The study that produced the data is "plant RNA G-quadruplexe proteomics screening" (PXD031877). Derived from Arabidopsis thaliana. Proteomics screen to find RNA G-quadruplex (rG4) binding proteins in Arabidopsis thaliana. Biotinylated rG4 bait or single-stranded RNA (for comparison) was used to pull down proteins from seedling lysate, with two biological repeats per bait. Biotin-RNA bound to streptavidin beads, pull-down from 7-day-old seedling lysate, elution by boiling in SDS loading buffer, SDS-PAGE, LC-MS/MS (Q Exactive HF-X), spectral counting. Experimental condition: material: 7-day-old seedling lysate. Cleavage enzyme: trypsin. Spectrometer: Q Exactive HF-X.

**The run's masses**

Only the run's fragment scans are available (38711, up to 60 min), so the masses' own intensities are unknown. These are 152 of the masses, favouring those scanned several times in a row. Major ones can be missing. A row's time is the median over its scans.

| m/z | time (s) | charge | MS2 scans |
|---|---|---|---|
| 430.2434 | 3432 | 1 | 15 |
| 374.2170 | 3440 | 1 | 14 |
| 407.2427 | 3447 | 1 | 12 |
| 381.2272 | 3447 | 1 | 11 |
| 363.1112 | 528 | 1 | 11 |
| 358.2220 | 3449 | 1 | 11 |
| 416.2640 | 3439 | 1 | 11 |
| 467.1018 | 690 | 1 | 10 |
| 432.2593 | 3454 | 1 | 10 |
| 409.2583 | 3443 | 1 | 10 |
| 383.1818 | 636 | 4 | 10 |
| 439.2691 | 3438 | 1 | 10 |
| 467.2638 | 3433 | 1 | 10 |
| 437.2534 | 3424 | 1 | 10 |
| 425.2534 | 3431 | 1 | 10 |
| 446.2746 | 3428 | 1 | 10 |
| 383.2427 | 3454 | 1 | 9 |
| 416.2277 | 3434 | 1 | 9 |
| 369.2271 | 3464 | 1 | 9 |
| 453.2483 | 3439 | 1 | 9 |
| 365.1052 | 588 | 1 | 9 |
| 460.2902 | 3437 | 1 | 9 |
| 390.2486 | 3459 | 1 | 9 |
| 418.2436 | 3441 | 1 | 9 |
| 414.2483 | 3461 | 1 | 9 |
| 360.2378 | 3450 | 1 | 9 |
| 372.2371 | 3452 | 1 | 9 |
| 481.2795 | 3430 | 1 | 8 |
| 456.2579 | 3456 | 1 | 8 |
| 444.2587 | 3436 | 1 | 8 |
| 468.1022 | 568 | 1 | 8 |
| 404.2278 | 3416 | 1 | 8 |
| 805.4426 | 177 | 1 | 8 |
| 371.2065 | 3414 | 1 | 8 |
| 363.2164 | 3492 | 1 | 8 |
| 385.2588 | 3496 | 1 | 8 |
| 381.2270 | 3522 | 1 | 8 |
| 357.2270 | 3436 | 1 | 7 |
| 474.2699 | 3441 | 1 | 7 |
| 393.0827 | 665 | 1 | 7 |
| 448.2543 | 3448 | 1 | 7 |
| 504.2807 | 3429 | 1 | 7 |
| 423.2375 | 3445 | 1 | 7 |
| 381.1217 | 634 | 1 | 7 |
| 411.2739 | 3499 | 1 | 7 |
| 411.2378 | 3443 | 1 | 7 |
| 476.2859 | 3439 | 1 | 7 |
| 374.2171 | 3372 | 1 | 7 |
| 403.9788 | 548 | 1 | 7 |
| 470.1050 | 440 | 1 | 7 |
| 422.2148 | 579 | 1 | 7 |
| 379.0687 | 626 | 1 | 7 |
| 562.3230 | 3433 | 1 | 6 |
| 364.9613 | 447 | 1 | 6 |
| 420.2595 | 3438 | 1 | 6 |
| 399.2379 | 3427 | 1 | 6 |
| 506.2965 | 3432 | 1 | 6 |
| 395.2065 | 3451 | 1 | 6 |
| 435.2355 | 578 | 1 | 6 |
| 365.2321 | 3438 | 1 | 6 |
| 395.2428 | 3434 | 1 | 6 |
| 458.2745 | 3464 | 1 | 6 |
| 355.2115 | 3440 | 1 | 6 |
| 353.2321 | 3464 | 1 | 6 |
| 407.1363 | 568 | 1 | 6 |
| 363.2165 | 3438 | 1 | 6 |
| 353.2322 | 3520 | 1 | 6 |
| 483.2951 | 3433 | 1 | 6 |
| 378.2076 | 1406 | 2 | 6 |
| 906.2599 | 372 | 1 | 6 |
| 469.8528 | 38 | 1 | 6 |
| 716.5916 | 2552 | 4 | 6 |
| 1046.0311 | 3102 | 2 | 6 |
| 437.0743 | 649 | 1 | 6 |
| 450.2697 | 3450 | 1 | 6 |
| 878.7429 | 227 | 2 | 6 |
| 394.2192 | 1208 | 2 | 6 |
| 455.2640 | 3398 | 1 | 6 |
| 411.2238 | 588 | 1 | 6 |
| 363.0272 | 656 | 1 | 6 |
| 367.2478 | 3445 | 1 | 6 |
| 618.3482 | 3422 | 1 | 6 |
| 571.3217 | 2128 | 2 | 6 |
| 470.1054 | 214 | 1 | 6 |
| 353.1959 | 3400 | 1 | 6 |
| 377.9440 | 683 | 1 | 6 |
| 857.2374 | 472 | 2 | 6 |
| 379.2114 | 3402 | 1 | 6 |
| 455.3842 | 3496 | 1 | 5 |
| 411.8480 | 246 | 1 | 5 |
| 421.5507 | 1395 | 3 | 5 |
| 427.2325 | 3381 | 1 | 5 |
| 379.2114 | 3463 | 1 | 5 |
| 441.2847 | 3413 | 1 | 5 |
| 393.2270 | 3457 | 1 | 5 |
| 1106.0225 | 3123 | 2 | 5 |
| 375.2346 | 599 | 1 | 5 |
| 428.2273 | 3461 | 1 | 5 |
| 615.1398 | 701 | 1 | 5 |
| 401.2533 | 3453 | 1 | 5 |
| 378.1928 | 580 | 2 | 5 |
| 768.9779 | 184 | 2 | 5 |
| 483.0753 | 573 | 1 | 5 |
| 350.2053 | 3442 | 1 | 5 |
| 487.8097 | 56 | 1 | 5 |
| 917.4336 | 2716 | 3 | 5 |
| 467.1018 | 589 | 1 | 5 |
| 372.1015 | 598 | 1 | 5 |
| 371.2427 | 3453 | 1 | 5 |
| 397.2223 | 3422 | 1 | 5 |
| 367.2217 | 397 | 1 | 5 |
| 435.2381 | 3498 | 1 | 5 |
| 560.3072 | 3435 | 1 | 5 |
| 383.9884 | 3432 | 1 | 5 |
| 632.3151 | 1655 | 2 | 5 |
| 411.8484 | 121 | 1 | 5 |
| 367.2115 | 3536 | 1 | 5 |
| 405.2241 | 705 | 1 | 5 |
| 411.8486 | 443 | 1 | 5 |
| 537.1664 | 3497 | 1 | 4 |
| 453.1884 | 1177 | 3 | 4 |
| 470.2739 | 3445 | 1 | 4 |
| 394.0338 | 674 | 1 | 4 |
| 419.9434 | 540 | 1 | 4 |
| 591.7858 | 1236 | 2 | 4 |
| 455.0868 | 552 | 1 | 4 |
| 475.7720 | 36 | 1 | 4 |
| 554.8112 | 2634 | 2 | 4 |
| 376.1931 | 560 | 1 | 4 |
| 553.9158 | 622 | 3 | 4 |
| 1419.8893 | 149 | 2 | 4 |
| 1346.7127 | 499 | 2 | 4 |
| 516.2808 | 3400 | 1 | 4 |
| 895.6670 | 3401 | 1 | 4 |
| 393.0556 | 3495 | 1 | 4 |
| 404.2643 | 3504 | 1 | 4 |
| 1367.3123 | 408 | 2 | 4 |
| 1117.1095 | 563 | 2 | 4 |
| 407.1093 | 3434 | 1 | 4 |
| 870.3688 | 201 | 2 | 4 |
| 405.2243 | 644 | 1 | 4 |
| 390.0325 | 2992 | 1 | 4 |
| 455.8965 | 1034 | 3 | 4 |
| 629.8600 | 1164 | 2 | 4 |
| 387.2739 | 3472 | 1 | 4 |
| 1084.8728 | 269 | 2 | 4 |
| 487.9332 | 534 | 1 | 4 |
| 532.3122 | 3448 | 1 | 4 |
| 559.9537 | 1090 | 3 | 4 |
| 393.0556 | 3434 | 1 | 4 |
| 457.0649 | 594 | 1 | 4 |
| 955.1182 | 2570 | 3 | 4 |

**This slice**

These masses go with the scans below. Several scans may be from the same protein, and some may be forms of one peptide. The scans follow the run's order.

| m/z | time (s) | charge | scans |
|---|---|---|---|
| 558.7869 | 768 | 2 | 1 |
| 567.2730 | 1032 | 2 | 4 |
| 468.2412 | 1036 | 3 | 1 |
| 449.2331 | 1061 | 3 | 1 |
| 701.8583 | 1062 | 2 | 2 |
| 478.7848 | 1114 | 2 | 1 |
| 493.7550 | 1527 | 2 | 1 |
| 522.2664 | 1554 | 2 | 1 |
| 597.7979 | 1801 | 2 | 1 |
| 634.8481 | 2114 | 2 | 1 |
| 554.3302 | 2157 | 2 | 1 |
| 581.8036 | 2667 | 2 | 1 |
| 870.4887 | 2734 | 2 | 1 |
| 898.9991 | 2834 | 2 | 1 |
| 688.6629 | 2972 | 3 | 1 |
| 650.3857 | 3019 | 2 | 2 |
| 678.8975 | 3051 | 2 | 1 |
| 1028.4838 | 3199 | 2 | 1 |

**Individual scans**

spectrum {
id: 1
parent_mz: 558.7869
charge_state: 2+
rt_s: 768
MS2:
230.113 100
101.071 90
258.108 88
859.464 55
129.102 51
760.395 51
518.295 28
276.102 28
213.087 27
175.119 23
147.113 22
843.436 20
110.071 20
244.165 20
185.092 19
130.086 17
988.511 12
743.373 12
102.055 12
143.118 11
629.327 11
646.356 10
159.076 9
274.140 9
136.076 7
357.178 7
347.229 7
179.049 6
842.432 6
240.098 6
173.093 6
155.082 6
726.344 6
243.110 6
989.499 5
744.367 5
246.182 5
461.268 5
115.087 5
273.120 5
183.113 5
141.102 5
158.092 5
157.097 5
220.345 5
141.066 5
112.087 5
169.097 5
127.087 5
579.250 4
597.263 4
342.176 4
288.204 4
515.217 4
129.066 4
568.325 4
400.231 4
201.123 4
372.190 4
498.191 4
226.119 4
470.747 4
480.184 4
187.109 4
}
Labelled peaks: y1 (147.113) | y2 (246.182) | y3 (347.229) | y4 (461.268) | y5 (518.295) | y6 (646.356) | y7 (760.395) | y8 (859.464) | y9 (988.511) | b1 (129.066) | b2 (258.108) | b3 (357.178) | y1-H2O (129.102) | y1-NH3 (130.086) | y6-NH3 (629.327) | y7-NH3 (743.373) | y7-NH3 2+ (372.190) | y8-NH3 (842.432) | b2-H2O (240.098) | a1 (101.071) | a2 (230.113) | internal TV-H2O (183.113) | internal TV (201.123) | internal NQ (243.110) | internal GNT (273.120) | internal VNQ (342.176) | immonium E (102.055)
Peptide: (cam)-AEVNQGNTVK - leaning; or AE(cam)VNQGNTVK - doubtful
Protein: Large ribosomal subunit protein uL22c (rpl22, P56795)

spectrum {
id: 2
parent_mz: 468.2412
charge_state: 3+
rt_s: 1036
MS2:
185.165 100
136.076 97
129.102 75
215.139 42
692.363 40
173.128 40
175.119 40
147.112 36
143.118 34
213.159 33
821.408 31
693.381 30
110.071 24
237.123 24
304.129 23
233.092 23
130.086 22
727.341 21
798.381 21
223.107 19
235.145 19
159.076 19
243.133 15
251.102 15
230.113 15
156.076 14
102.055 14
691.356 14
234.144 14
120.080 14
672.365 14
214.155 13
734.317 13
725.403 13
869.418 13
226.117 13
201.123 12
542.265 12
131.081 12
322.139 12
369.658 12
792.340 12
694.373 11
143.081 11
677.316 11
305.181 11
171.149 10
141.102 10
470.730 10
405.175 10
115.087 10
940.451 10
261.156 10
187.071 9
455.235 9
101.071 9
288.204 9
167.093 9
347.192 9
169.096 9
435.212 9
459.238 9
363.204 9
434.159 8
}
Labelled peaks: y1 (147.112) | y2 (261.156) | y2 2+ (131.081) | y3 (455.235) | y4 (542.265) | y6 (727.341) | y7 (798.381) | y8 (869.418) | y8 2+ (435.212) | y9 (940.451) | y9 2+ (470.730) | b2 (213.159) | y1-H2O (129.102) | y1-NH3 (130.086) | a2 (185.165) | internal SAA (230.113) | internal YSA-H2O (304.129) | internal YSA (322.139) | immonium H (110.071) | immonium Y (136.076)
Peptide: LVYSAAANASH(cam)NK - fairly confident
Protein: Large ribosomal subunit protein uL22c (rpl22, P56795)

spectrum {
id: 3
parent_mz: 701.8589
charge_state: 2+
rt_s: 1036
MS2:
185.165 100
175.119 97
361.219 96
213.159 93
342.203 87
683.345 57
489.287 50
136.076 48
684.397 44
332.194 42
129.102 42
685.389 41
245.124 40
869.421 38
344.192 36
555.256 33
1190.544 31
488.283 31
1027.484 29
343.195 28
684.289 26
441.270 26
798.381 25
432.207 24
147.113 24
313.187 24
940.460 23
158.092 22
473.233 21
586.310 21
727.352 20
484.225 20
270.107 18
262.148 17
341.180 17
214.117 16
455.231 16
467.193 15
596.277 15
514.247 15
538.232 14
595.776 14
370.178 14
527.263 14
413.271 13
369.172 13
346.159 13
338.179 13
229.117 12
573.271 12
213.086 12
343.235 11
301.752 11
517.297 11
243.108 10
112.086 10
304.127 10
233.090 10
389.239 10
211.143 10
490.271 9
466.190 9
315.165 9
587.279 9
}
Same neutral mass as scan 2, in a different charge state and at about the same time. Recurring here: scan 2's b2, y1, y3, y6, y7, y8 and y9.
Labelled peaks: y1 (147.113) | y3 (455.231) | y6 (727.352) | y7 (798.381) | y8 (869.421) | y9 (940.460) | y10 (1027.484) | y10 2+ (514.247) | y11 (1190.544) | y11 2+ (595.776) | b2 (213.159) | y1-H2O (129.102) | y5-NH3 (596.277) | y11-NH3 2+ (587.279) | a2 (185.165) | internal AAA (214.117) | immonium Y (136.076)
Peptide: LVYSAAANASH(cam)NK - leaning
Protein: Large ribosomal subunit protein uL22c (rpl22, P56795), if the peptide is right

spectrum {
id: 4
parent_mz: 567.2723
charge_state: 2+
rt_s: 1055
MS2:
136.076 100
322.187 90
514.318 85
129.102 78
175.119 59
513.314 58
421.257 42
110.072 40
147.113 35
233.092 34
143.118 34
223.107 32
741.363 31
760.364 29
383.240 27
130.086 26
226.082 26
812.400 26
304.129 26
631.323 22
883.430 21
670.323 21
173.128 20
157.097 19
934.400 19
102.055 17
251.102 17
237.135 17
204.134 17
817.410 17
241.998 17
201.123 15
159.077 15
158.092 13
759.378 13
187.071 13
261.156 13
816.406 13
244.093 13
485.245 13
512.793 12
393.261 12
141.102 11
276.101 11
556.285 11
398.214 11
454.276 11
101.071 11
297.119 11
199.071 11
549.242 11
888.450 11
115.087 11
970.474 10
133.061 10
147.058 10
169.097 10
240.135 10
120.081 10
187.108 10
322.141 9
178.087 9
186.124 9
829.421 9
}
Labelled peaks: y1 (147.113) | y2 (261.156) | y3 (398.214) | y4 (485.245) | y5 (556.285) | y6 (670.323) | y7 (741.363) | y8 (812.400) | y9 (883.430) | y10 (970.474) | b2 (251.102) | b3 (322.141) | y1-H2O (129.102) | y1-NH3 (130.086) | b2-H2O (233.092) | b3-H2O (304.129) | a2 (223.107) | immonium H (110.072) | immonium Y (136.076)
Peptide: YSAAANASHNK - confident
Protein: Large ribosomal subunit protein uL22c (rpl22, P56795)

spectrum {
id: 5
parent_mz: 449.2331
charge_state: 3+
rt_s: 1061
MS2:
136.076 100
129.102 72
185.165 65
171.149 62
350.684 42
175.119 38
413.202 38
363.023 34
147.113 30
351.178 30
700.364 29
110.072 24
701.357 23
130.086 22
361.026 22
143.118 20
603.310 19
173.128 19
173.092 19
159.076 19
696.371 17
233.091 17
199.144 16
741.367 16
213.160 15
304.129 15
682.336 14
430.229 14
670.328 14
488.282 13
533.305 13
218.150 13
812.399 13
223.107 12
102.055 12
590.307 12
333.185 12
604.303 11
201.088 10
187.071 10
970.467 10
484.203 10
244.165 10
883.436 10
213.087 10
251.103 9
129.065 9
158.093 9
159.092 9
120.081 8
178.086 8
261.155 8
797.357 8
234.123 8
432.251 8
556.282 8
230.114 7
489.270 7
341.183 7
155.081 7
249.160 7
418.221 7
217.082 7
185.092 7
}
Relative to scan 2, this peptide measures about 57.02 Da lighter. Recurring here: that scan's b2, y1 and y2. Shifted by that mass: scan 2's y6 to 670.328, y7 to 741.367, y8 to 812.399, y9 to 883.436.
Labelled peaks: y1 (147.113) | y2 (261.155) | y5 (556.282) | y6 (670.328) | y7 (741.367) | y8 (812.399) | y9 (883.436) | y10 (970.467) | b2 (213.160) | y1-H2O (129.102) | y1-NH3 (130.086) | y4-H2O 2+ (234.123) | a2 (185.165) | internal SAA (230.114) | immonium H (110.072) | immonium Y (136.076)
Peptide: LVYSAAANASHNK - confident
Protein: Large ribosomal subunit protein uL22c (rpl22, P56795)

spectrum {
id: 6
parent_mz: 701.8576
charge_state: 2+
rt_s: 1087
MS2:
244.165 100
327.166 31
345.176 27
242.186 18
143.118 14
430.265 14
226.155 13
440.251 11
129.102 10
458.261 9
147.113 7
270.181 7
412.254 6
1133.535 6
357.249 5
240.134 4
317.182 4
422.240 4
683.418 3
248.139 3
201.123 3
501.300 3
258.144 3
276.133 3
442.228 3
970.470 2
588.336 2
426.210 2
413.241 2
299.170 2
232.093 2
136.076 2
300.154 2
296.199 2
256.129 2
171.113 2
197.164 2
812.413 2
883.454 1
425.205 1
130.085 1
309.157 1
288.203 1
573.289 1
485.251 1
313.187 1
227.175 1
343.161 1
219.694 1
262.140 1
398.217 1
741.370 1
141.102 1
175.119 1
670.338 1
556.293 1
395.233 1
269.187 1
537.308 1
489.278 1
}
Relative to scan 5, this peptide measures about 57.02 Da heavier. Shared peaks include scan 5's y1, y5, y6, y7, y8, y9 and y10. Shifted by that mass: that scan's b2 to 270.181.
Labelled peaks: y1 (147.113) | y3 (398.217) | y4 (485.251) | y5 (556.293) | y6 (670.338) | y7 (741.370) | y8 (812.413) | y9 (883.454) | y9 2+ (442.228) | y10 (970.470) | y11 (1133.535) | b1 (171.113) | b2 (270.181) | y1-H2O (129.102) | y1-NH3 (130.085) | a1 (143.118) | a2 (242.186) | immonium Y (136.076)
Peptide: (cam)-LVYSAAANASHNK - leaning
Protein: Large ribosomal subunit protein uL22c (rpl22, P56795), if the peptide is right

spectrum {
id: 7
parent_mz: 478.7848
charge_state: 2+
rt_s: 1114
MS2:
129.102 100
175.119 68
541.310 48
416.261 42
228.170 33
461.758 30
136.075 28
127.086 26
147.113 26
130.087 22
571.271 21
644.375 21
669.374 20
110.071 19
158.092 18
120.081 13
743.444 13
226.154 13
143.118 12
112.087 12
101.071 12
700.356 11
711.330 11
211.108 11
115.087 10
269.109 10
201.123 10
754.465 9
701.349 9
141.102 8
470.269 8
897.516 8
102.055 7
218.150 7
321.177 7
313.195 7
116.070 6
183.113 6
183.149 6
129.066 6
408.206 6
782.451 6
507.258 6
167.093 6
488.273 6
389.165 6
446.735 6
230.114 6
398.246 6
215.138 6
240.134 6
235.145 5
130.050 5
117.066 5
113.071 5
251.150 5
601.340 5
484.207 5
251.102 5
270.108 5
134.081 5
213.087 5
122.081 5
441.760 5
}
Labelled peaks: y1 (175.119) | y3 (416.261) | y5 (644.375) | y6 (743.444) | b2 (313.195) | b4 (541.310) | b5 (669.374) | b6 (782.451) | y1-NH3 (158.092) | prec-NH3 2+ (470.269) | immonium Q (101.071) | immonium R-NH3 (112.087)
Peptide: (cam)-RVIDQIR - leaning
Protein: Large ribosomal subunit protein uL22c (rpl22, P56795), if the peptide is right

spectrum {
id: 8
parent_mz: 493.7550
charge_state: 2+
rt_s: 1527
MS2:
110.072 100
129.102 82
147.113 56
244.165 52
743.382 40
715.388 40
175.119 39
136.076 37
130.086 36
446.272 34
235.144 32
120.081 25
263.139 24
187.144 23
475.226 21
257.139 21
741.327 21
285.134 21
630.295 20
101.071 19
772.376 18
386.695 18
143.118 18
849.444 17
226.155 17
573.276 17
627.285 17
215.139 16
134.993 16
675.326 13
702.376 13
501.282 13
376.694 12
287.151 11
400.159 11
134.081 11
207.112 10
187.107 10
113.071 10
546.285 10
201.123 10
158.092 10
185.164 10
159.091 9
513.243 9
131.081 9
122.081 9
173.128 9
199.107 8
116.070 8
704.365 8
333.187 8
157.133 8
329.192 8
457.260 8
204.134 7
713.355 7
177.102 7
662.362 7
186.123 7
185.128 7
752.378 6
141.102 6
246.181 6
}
Labelled peaks: y1 (147.113) | y2 (246.181) | y6 (702.376) | y7 (849.444) | b2 (285.134) | b3 (400.159) | b4 (513.243) | b5 (627.285) | b6 (741.327) | y1-H2O (129.102) | y1-NH3 (130.086) | a2 (257.139) | immonium H (110.072) | immonium F (120.081)
Peptide: HFDLNNVK - confident
Protein: Dynamin-2B (DRP2B, Q9LQ55) (or a close relative)

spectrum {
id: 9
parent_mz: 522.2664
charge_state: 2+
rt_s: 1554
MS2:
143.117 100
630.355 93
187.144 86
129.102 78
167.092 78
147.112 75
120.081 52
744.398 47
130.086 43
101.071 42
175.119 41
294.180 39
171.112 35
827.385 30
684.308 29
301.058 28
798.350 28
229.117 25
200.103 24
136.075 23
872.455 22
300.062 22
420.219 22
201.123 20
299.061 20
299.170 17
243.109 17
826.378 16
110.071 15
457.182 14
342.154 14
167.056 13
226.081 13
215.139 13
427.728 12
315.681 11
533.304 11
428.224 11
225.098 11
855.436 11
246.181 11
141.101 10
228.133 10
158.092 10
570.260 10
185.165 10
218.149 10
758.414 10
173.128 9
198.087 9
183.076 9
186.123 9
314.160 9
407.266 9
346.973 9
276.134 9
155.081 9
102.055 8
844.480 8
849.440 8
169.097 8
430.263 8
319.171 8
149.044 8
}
Against scan 8, this peptide measures about 57.02 Da heavier. Shared peaks include that scan's y1, y2 and y7. Moved by the same mass: scan 8's b2 to 342.154, b3 to 457.182, b4 to 570.260, b5 to 684.308, b6 to 798.350.
Labelled peaks: y1 (147.112) | y2 (246.181) | y5 2+ (294.180) | y7 (849.440) | b2 (342.154) | b3 (457.182) | b4 (570.260) | b5 (684.308) | b6 (798.350) | y1-H2O (129.102) | y1-NH3 (130.086) | a1 (167.092) | a2 (314.160) | immonium H (110.071) | immonium F (120.081)
Peptide: H(cam)FDLNNVK - leaning; or (cam)-HFDLNNVK - doubtful
Protein: Dynamin-2B (DRP2B, Q9LQ55) (or a close relative)

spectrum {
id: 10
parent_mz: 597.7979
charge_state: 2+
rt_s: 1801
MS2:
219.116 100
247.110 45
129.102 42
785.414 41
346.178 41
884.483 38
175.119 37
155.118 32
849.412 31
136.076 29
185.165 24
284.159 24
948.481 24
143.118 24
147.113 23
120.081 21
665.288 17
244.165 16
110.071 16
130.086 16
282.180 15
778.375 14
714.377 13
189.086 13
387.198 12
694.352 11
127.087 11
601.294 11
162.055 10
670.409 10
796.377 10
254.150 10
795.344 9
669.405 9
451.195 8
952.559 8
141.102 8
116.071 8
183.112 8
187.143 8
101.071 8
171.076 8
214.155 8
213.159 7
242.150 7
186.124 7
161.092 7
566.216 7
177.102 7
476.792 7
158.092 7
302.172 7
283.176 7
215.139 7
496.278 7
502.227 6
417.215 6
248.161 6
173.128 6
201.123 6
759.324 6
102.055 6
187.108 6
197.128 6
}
Labelled peaks: y1 (175.119) | y3 (451.195) | y5 (665.288) | y6 (778.375) | y7 (849.412) | y8 (948.481) | b2 (247.110) | b3 (346.178) | b4 (417.215) | y1-NH3 (158.092) | y3-CH4SO (387.198) | y4-CH4SO (502.227) | y5-CH4SO (601.294) | y6-CH4SO (714.377) | y7-CH4SO (785.414) | y8-CH4SO (884.483) | b2-CH4SO (183.112) | b3-CH4SO (282.180) | a2 (219.116) | immonium E (102.055)
Peptide: M(ox)VVALVDM(ox)ER - confident
Protein: Dynamin-2B (DRP2B, Q9LQ55) (or a close relative)

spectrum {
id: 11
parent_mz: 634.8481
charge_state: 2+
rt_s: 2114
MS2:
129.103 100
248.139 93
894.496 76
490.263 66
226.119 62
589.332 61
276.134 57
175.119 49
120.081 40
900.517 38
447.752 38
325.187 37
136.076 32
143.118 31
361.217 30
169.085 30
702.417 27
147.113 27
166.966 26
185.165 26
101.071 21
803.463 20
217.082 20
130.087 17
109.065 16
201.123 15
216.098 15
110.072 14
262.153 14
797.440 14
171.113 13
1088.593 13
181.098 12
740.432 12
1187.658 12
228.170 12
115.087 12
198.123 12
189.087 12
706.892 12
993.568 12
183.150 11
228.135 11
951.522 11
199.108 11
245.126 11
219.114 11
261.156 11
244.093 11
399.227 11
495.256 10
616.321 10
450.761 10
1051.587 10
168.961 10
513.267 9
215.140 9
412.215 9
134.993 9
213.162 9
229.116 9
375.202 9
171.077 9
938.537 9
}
Labelled peaks: y1 (175.119) | y6 (797.440) | y6 2+ (399.227) | y7 (894.496) | y7 2+ (447.752) | y8 (993.568) | b2 (276.134) | b3 (375.202) | a1 (101.071) | a2 (248.139) | immonium H (110.072) | immonium F (120.081)
Peptide: (cam)-AFVPPQHFIR - doubtful
Protein: Dynamin-2B (DRP2B, Q9LQ55) (or a close relative), if the peptide is right

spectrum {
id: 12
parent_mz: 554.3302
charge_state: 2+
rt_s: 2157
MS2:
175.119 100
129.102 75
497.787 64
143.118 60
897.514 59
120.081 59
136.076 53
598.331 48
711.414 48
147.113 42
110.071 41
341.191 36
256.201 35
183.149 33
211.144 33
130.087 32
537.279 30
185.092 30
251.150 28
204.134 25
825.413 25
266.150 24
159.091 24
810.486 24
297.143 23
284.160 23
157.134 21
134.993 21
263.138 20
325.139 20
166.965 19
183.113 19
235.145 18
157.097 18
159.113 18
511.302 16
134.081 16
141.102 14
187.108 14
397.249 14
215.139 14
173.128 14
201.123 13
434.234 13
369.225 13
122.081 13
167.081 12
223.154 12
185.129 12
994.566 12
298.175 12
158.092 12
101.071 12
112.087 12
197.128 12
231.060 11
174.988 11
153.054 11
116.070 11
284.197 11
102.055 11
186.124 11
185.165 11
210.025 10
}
Labelled peaks: y1 (147.113) | y2 (204.134) | y3 (341.191) | y5 (511.302) | y6 (598.331) | y7 (711.414) | y8 (810.486) | y9 (897.514) | y10 (994.566) | y10 2+ (497.787) | b2 (211.144) | b3 (298.175) | b4 (397.249) | y1-H2O (129.102) | y1-NH3 (130.087) | y2-H2O (186.124) | y2-NH3 (187.108) | a2 (183.149) | internal PSV-H2O (266.150) | internal PSV (284.160) | immonium H (110.071)
Peptide: LPSVLSGLHGK - confident
Protein: a variant or close relative of Dynamin-2B (DRP2B, Q9LQ55)

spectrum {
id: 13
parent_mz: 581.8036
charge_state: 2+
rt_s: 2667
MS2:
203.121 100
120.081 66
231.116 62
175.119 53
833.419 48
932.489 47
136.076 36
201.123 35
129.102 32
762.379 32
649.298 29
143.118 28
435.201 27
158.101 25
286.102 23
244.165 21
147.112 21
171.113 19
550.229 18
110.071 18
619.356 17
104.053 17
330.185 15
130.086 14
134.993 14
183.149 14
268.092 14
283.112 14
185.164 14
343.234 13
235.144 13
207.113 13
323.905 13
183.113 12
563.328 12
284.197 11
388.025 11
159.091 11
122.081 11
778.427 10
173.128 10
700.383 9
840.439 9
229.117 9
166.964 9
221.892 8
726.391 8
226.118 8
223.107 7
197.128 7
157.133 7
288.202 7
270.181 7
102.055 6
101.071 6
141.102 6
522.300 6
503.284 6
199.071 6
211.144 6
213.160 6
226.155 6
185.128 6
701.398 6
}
Labelled peaks: y1 (175.119) | y3 (435.201) | y4 (550.229) | y5 (649.298) | y6 (762.379) | y7 (833.419) | y8 (932.489) | b2 (231.116) | b3 (330.185) | a2 (203.121) | internal VVA (270.181) | internal VAL (284.197) | immonium E (102.055) | immonium M (104.053)
Peptide: MVVALVDMER - confident
Protein: Dynamin-2B (DRP2B, Q9LQ55) (or a close relative)

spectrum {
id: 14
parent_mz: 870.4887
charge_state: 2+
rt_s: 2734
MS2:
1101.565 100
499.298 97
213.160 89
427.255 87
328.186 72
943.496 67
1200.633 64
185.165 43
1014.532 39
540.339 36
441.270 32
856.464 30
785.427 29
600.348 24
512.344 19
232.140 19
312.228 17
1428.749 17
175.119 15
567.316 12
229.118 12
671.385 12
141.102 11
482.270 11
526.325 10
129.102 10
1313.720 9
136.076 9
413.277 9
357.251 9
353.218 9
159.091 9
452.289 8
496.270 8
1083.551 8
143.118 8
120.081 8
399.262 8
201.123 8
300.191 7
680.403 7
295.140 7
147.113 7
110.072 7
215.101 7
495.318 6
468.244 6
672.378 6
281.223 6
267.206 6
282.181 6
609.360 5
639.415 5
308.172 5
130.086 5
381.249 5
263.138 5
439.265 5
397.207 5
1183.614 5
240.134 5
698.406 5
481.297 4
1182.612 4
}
Labelled peaks: y1 (175.119) | y2 (232.140) | y5 (499.298) | y6 (600.348) | y7 (671.385) | y8 (785.427) | y9 (856.464) | y10 (943.496) | y11 (1014.532) | y12 (1101.565) | y13 (1200.633) | y14 (1313.720) | y15 (1428.749) | b2 (213.160) | b3 (312.228) | b4 (427.255) | b5 (540.339) | y5-NH3 (482.270) | y12-H2O (1083.551) | y13-H2O (1182.612) | y13-NH3 (1183.614) | a2 (185.165) | a4 (399.262) | a5 (512.344) | internal DI-CO (201.123) | internal VD (215.101) | internal DI (229.118) | internal IVS-H2O (282.181) | internal IVS (300.191) | internal LVD (328.186) | internal LVDI (441.270)
Peptide: VLVDIVSASANATPGLGR - confident
Protein: Dynamin-2B (DRP2B, Q9LQ55) (or a close relative)

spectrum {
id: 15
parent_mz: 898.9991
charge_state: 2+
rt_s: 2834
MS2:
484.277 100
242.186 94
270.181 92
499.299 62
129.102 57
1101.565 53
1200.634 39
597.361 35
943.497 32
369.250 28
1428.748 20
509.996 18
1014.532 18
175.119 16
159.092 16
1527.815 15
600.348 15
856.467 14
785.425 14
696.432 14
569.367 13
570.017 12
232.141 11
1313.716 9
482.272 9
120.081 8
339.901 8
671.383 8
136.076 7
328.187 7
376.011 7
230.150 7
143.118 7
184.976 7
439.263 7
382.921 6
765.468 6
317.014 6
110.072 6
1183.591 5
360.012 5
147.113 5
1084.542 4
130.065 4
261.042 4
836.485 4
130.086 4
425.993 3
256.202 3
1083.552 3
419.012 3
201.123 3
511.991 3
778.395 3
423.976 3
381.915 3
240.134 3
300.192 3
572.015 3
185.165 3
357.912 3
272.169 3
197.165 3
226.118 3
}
Against scan 14, this peptide measures about 57.02 Da heavier. The peaks in common include that scan's y8, y9, y10, y11, y12, y13, y14 and y15. Moved by the same mass: that scan's b2 to 270.181, b3 to 369.250, b4 to 484.277, b5 to 597.361.
Labelled peaks: y1 (175.119) | y2 (232.141) | y5 (499.299) | y6 (600.348) | y7 (671.383) | y8 (785.425) | y9 (856.467) | y10 (943.497) | y11 (1014.532) | y12 (1101.565) | y13 (1200.634) | y14 (1313.716) | y15 (1428.748) | y16 (1527.815) | b2 (270.181) | b3 (369.250) | b4 (484.277) | b5 (597.361) | b6 (696.432) | y5-NH3 (482.272) | y12-H2O (1083.552) | y12-NH3 (1084.542) | b8-H2O (836.485) | a1 (129.102) | a2 (242.186) | a5 (569.367) | internal IVS (300.192) | internal LVD (328.187)
Peptide: (cam)-VLVDIVSASANATPGLGR - leaning
Protein: Dynamin-2B (DRP2B, Q9LQ55) (or a close relative), if the peptide is right

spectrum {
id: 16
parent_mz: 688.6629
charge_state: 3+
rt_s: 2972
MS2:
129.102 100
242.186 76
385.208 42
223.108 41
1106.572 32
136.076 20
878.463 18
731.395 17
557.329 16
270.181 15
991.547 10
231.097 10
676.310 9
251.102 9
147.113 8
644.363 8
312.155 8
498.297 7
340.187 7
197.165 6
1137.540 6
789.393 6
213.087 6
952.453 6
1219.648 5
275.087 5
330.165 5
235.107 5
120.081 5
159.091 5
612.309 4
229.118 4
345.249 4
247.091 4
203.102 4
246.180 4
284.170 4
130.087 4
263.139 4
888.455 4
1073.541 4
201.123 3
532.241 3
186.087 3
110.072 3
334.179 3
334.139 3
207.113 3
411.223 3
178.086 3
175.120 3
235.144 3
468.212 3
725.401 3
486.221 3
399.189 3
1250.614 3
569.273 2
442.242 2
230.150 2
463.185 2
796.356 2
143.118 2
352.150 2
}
Labelled peaks: y1 (147.113) | y2 (284.170) | y4 (442.242) | y6 (676.310) | y7 (789.393) | y8 (952.453) | y10 (1137.540) | y10 2+ (569.273) | y11 (1250.614) | b2 (251.102) | b3 (352.150) | y1-H2O (129.102) | y1-NH3 (130.087) | y6-CH4SO (612.309) | y8-CH4SO (888.455) | y8-NH3 2+ (468.212) | y9-NH3 2+ (532.241) | y10-CH4SO (1073.541) | b3-H2O (334.139) | b4-H2O (463.185) | b7-H2O (796.356) | a2 (223.108) | internal TEV-H2O (312.155) | internal TEV (330.165) | internal VYA (334.179) | immonium H (110.072) | immonium Y (136.076)
Peptide: SYTEVYALGQYISM(ox)SAHK - confident
Protein: Large ribosomal subunit protein uL22c (rpl22, P56795)

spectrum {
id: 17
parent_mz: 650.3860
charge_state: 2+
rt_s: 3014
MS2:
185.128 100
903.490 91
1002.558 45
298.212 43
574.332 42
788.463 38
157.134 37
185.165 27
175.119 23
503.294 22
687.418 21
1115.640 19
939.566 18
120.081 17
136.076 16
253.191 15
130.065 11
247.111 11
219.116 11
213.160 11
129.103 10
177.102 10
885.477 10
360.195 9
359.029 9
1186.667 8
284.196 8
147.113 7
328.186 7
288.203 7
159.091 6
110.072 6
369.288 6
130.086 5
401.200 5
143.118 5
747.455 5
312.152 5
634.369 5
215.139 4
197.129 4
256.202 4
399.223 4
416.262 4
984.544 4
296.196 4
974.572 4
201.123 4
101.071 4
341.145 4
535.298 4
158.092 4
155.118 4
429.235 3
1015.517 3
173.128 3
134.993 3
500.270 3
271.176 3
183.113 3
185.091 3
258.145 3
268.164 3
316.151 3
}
Labelled peaks: y1 (175.119) | y2 (288.203) | y3 (416.262) | y4 (503.294) | y5 (574.332) | y6 (687.418) | y7 (788.463) | y8 (903.490) | y9 (1002.558) | y10 (1115.640) | b2 (185.128) | b3 (298.212) | y1-NH3 (158.092) | y2-NH3 (271.176) | y8-H2O (885.477) | y9-H2O (984.544) | a2 (157.134) | internal LV-CO (185.165) | internal TL-H2O (197.129) | internal LV (213.160) | internal TL (215.139) | internal ALV (284.196) | internal VDT (316.151) | internal LVD (328.186) | internal ALVD (399.223) | internal DTLA (401.200) | internal LVDT (429.235) | immonium Q (101.071)
Peptide: IALVDTLASQIR - confident
Protein: Dynamin-2B (DRP2B, Q9LQ55) (or a close relative)

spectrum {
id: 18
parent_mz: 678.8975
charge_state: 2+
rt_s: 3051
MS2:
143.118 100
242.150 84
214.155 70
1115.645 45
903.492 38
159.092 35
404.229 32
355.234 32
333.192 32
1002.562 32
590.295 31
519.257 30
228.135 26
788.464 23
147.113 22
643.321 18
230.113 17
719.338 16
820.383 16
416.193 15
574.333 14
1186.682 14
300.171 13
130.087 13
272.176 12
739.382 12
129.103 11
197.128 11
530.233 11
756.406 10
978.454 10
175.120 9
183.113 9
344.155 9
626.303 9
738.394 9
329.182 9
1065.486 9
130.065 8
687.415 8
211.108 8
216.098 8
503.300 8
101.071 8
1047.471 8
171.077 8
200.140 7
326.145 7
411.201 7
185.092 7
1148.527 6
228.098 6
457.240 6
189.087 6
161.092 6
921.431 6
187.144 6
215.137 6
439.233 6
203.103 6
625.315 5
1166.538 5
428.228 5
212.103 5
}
Against scan 17, this peptide measures about 57.02 Da heavier. Recurring here: that scan's y1, y4, y5, y6, y7, y8, y9 and y10. Moved by the same mass: scan 17's b2 to 242.150, b3 to 355.234.
Labelled peaks: y1 (175.120) | y4 (503.300) | y5 (574.333) | y6 (687.415) | y7 (788.464) | y8 (903.492) | y9 (1002.562) | y10 (1115.645) | y11 (1186.682) | b2 (242.150) | b3 (355.234) | a1 (143.118) | a2 (214.155) | internal SQ (216.098) | internal SQI (329.182) | immonium Q (101.071)
Peptide: (cam)-IALVDTLASQIR - leaning
Protein: Dynamin-2B (DRP2B, Q9LQ55) (or a close relative), if the peptide is right

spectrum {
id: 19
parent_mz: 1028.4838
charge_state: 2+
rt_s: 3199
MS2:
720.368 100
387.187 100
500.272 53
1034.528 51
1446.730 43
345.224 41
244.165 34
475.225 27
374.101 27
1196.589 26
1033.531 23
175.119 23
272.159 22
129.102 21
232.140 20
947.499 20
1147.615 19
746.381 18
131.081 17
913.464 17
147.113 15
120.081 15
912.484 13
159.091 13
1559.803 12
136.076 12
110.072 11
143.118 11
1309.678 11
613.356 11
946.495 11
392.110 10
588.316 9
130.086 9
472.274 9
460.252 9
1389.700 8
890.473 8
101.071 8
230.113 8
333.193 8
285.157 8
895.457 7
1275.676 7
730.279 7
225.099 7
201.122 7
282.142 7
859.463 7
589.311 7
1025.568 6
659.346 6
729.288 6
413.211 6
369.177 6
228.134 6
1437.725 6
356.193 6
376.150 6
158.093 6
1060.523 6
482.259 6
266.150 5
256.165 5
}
Labelled peaks: y1 (175.119) | y4 (475.225) | y5 (588.316) | y6 (659.346) | y7 (746.381) | y8 (859.463) | y9 (946.495) | y10 (1033.531) | y11 (1196.589) | y12 (1309.678) | y13 (1437.725) | b3 (392.110) | y1-NH3 (158.093) | b3-H2O (374.101) | b6-H2O (729.288) | b6-NH3 (730.279) | internal ISA (272.159) | internal IGN (285.157) | internal LNQ (356.193) | immonium Q (101.071) | immonium Y (136.076)
Peptide: EDM(ox)LNQLYSSISAIGNER - confident
Protein: Dynamin-2B (DRP2B, Q9LQ55) (or a close relative)

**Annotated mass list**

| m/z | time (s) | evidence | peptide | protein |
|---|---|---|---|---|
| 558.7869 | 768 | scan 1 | (cam)-AEVNQGNTVK (site uncertain) | rpl22 |
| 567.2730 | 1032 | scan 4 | YSAAANASHNK | rpl22 |
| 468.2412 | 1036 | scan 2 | LVYSAAANASH(cam)NK | rpl22 |
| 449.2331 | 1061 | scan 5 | LVYSAAANASHNK | rpl22 |
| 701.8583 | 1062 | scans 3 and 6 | (cam)-LVYSAAANASHNK (uncertain) | rpl22, if the peptide is right |
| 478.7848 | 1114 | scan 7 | (cam)-RVIDQIR (uncertain) | rpl22, if the peptide is right |
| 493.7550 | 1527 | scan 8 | HFDLNNVK | DRP2B (or a close relative) |
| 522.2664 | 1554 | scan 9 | H(cam)FDLNNVK (site uncertain) | DRP2B (or a close relative) |
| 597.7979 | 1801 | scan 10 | M(ox)VVALVDM(ox)ER | DRP2B (or a close relative) |
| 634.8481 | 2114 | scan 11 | (cam)-AFVPPQHFIR (only a guess) | DRP2B (or a close relative), if the peptide is right |
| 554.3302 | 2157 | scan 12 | LPSVLSGLHGK | a variant or close relative of DRP2B |
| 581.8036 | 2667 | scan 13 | MVVALVDMER | DRP2B (or a close relative) |
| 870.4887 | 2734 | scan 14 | VLVDIVSASANATPGLGR | DRP2B (or a close relative) |
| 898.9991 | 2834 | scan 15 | (cam)-VLVDIVSASANATPGLGR (uncertain) | DRP2B (or a close relative), if the peptide is right |
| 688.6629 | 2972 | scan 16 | SYTEVYALGQYISM(ox)SAHK | rpl22 |
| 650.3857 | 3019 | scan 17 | IALVDTLASQIR | DRP2B (or a close relative) |
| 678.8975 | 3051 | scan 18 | (cam)-IALVDTLASQIR (uncertain) | DRP2B (or a close relative), if the peptide is right |
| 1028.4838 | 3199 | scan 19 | EDM(ox)LNQLYSSISAIGNER | DRP2B (or a close relative) |

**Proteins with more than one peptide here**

- Scans 1, 2, 4, 5 and 16: 4 peptides of Large ribosomal subunit protein uL22c (rpl22, P56795). These scans cover residues 9-26, 60-72 and 84-93 of its 160 residues. Scans 3, 6 and 7 may belong here too.
- Scans 8, 9, 10, 12, 13, 14, 17 and 19: 6 peptides of Dynamin-2B (DRP2B, Q9LQ55) or of its close relatives. Scans 11, 15 and 18 may belong here too.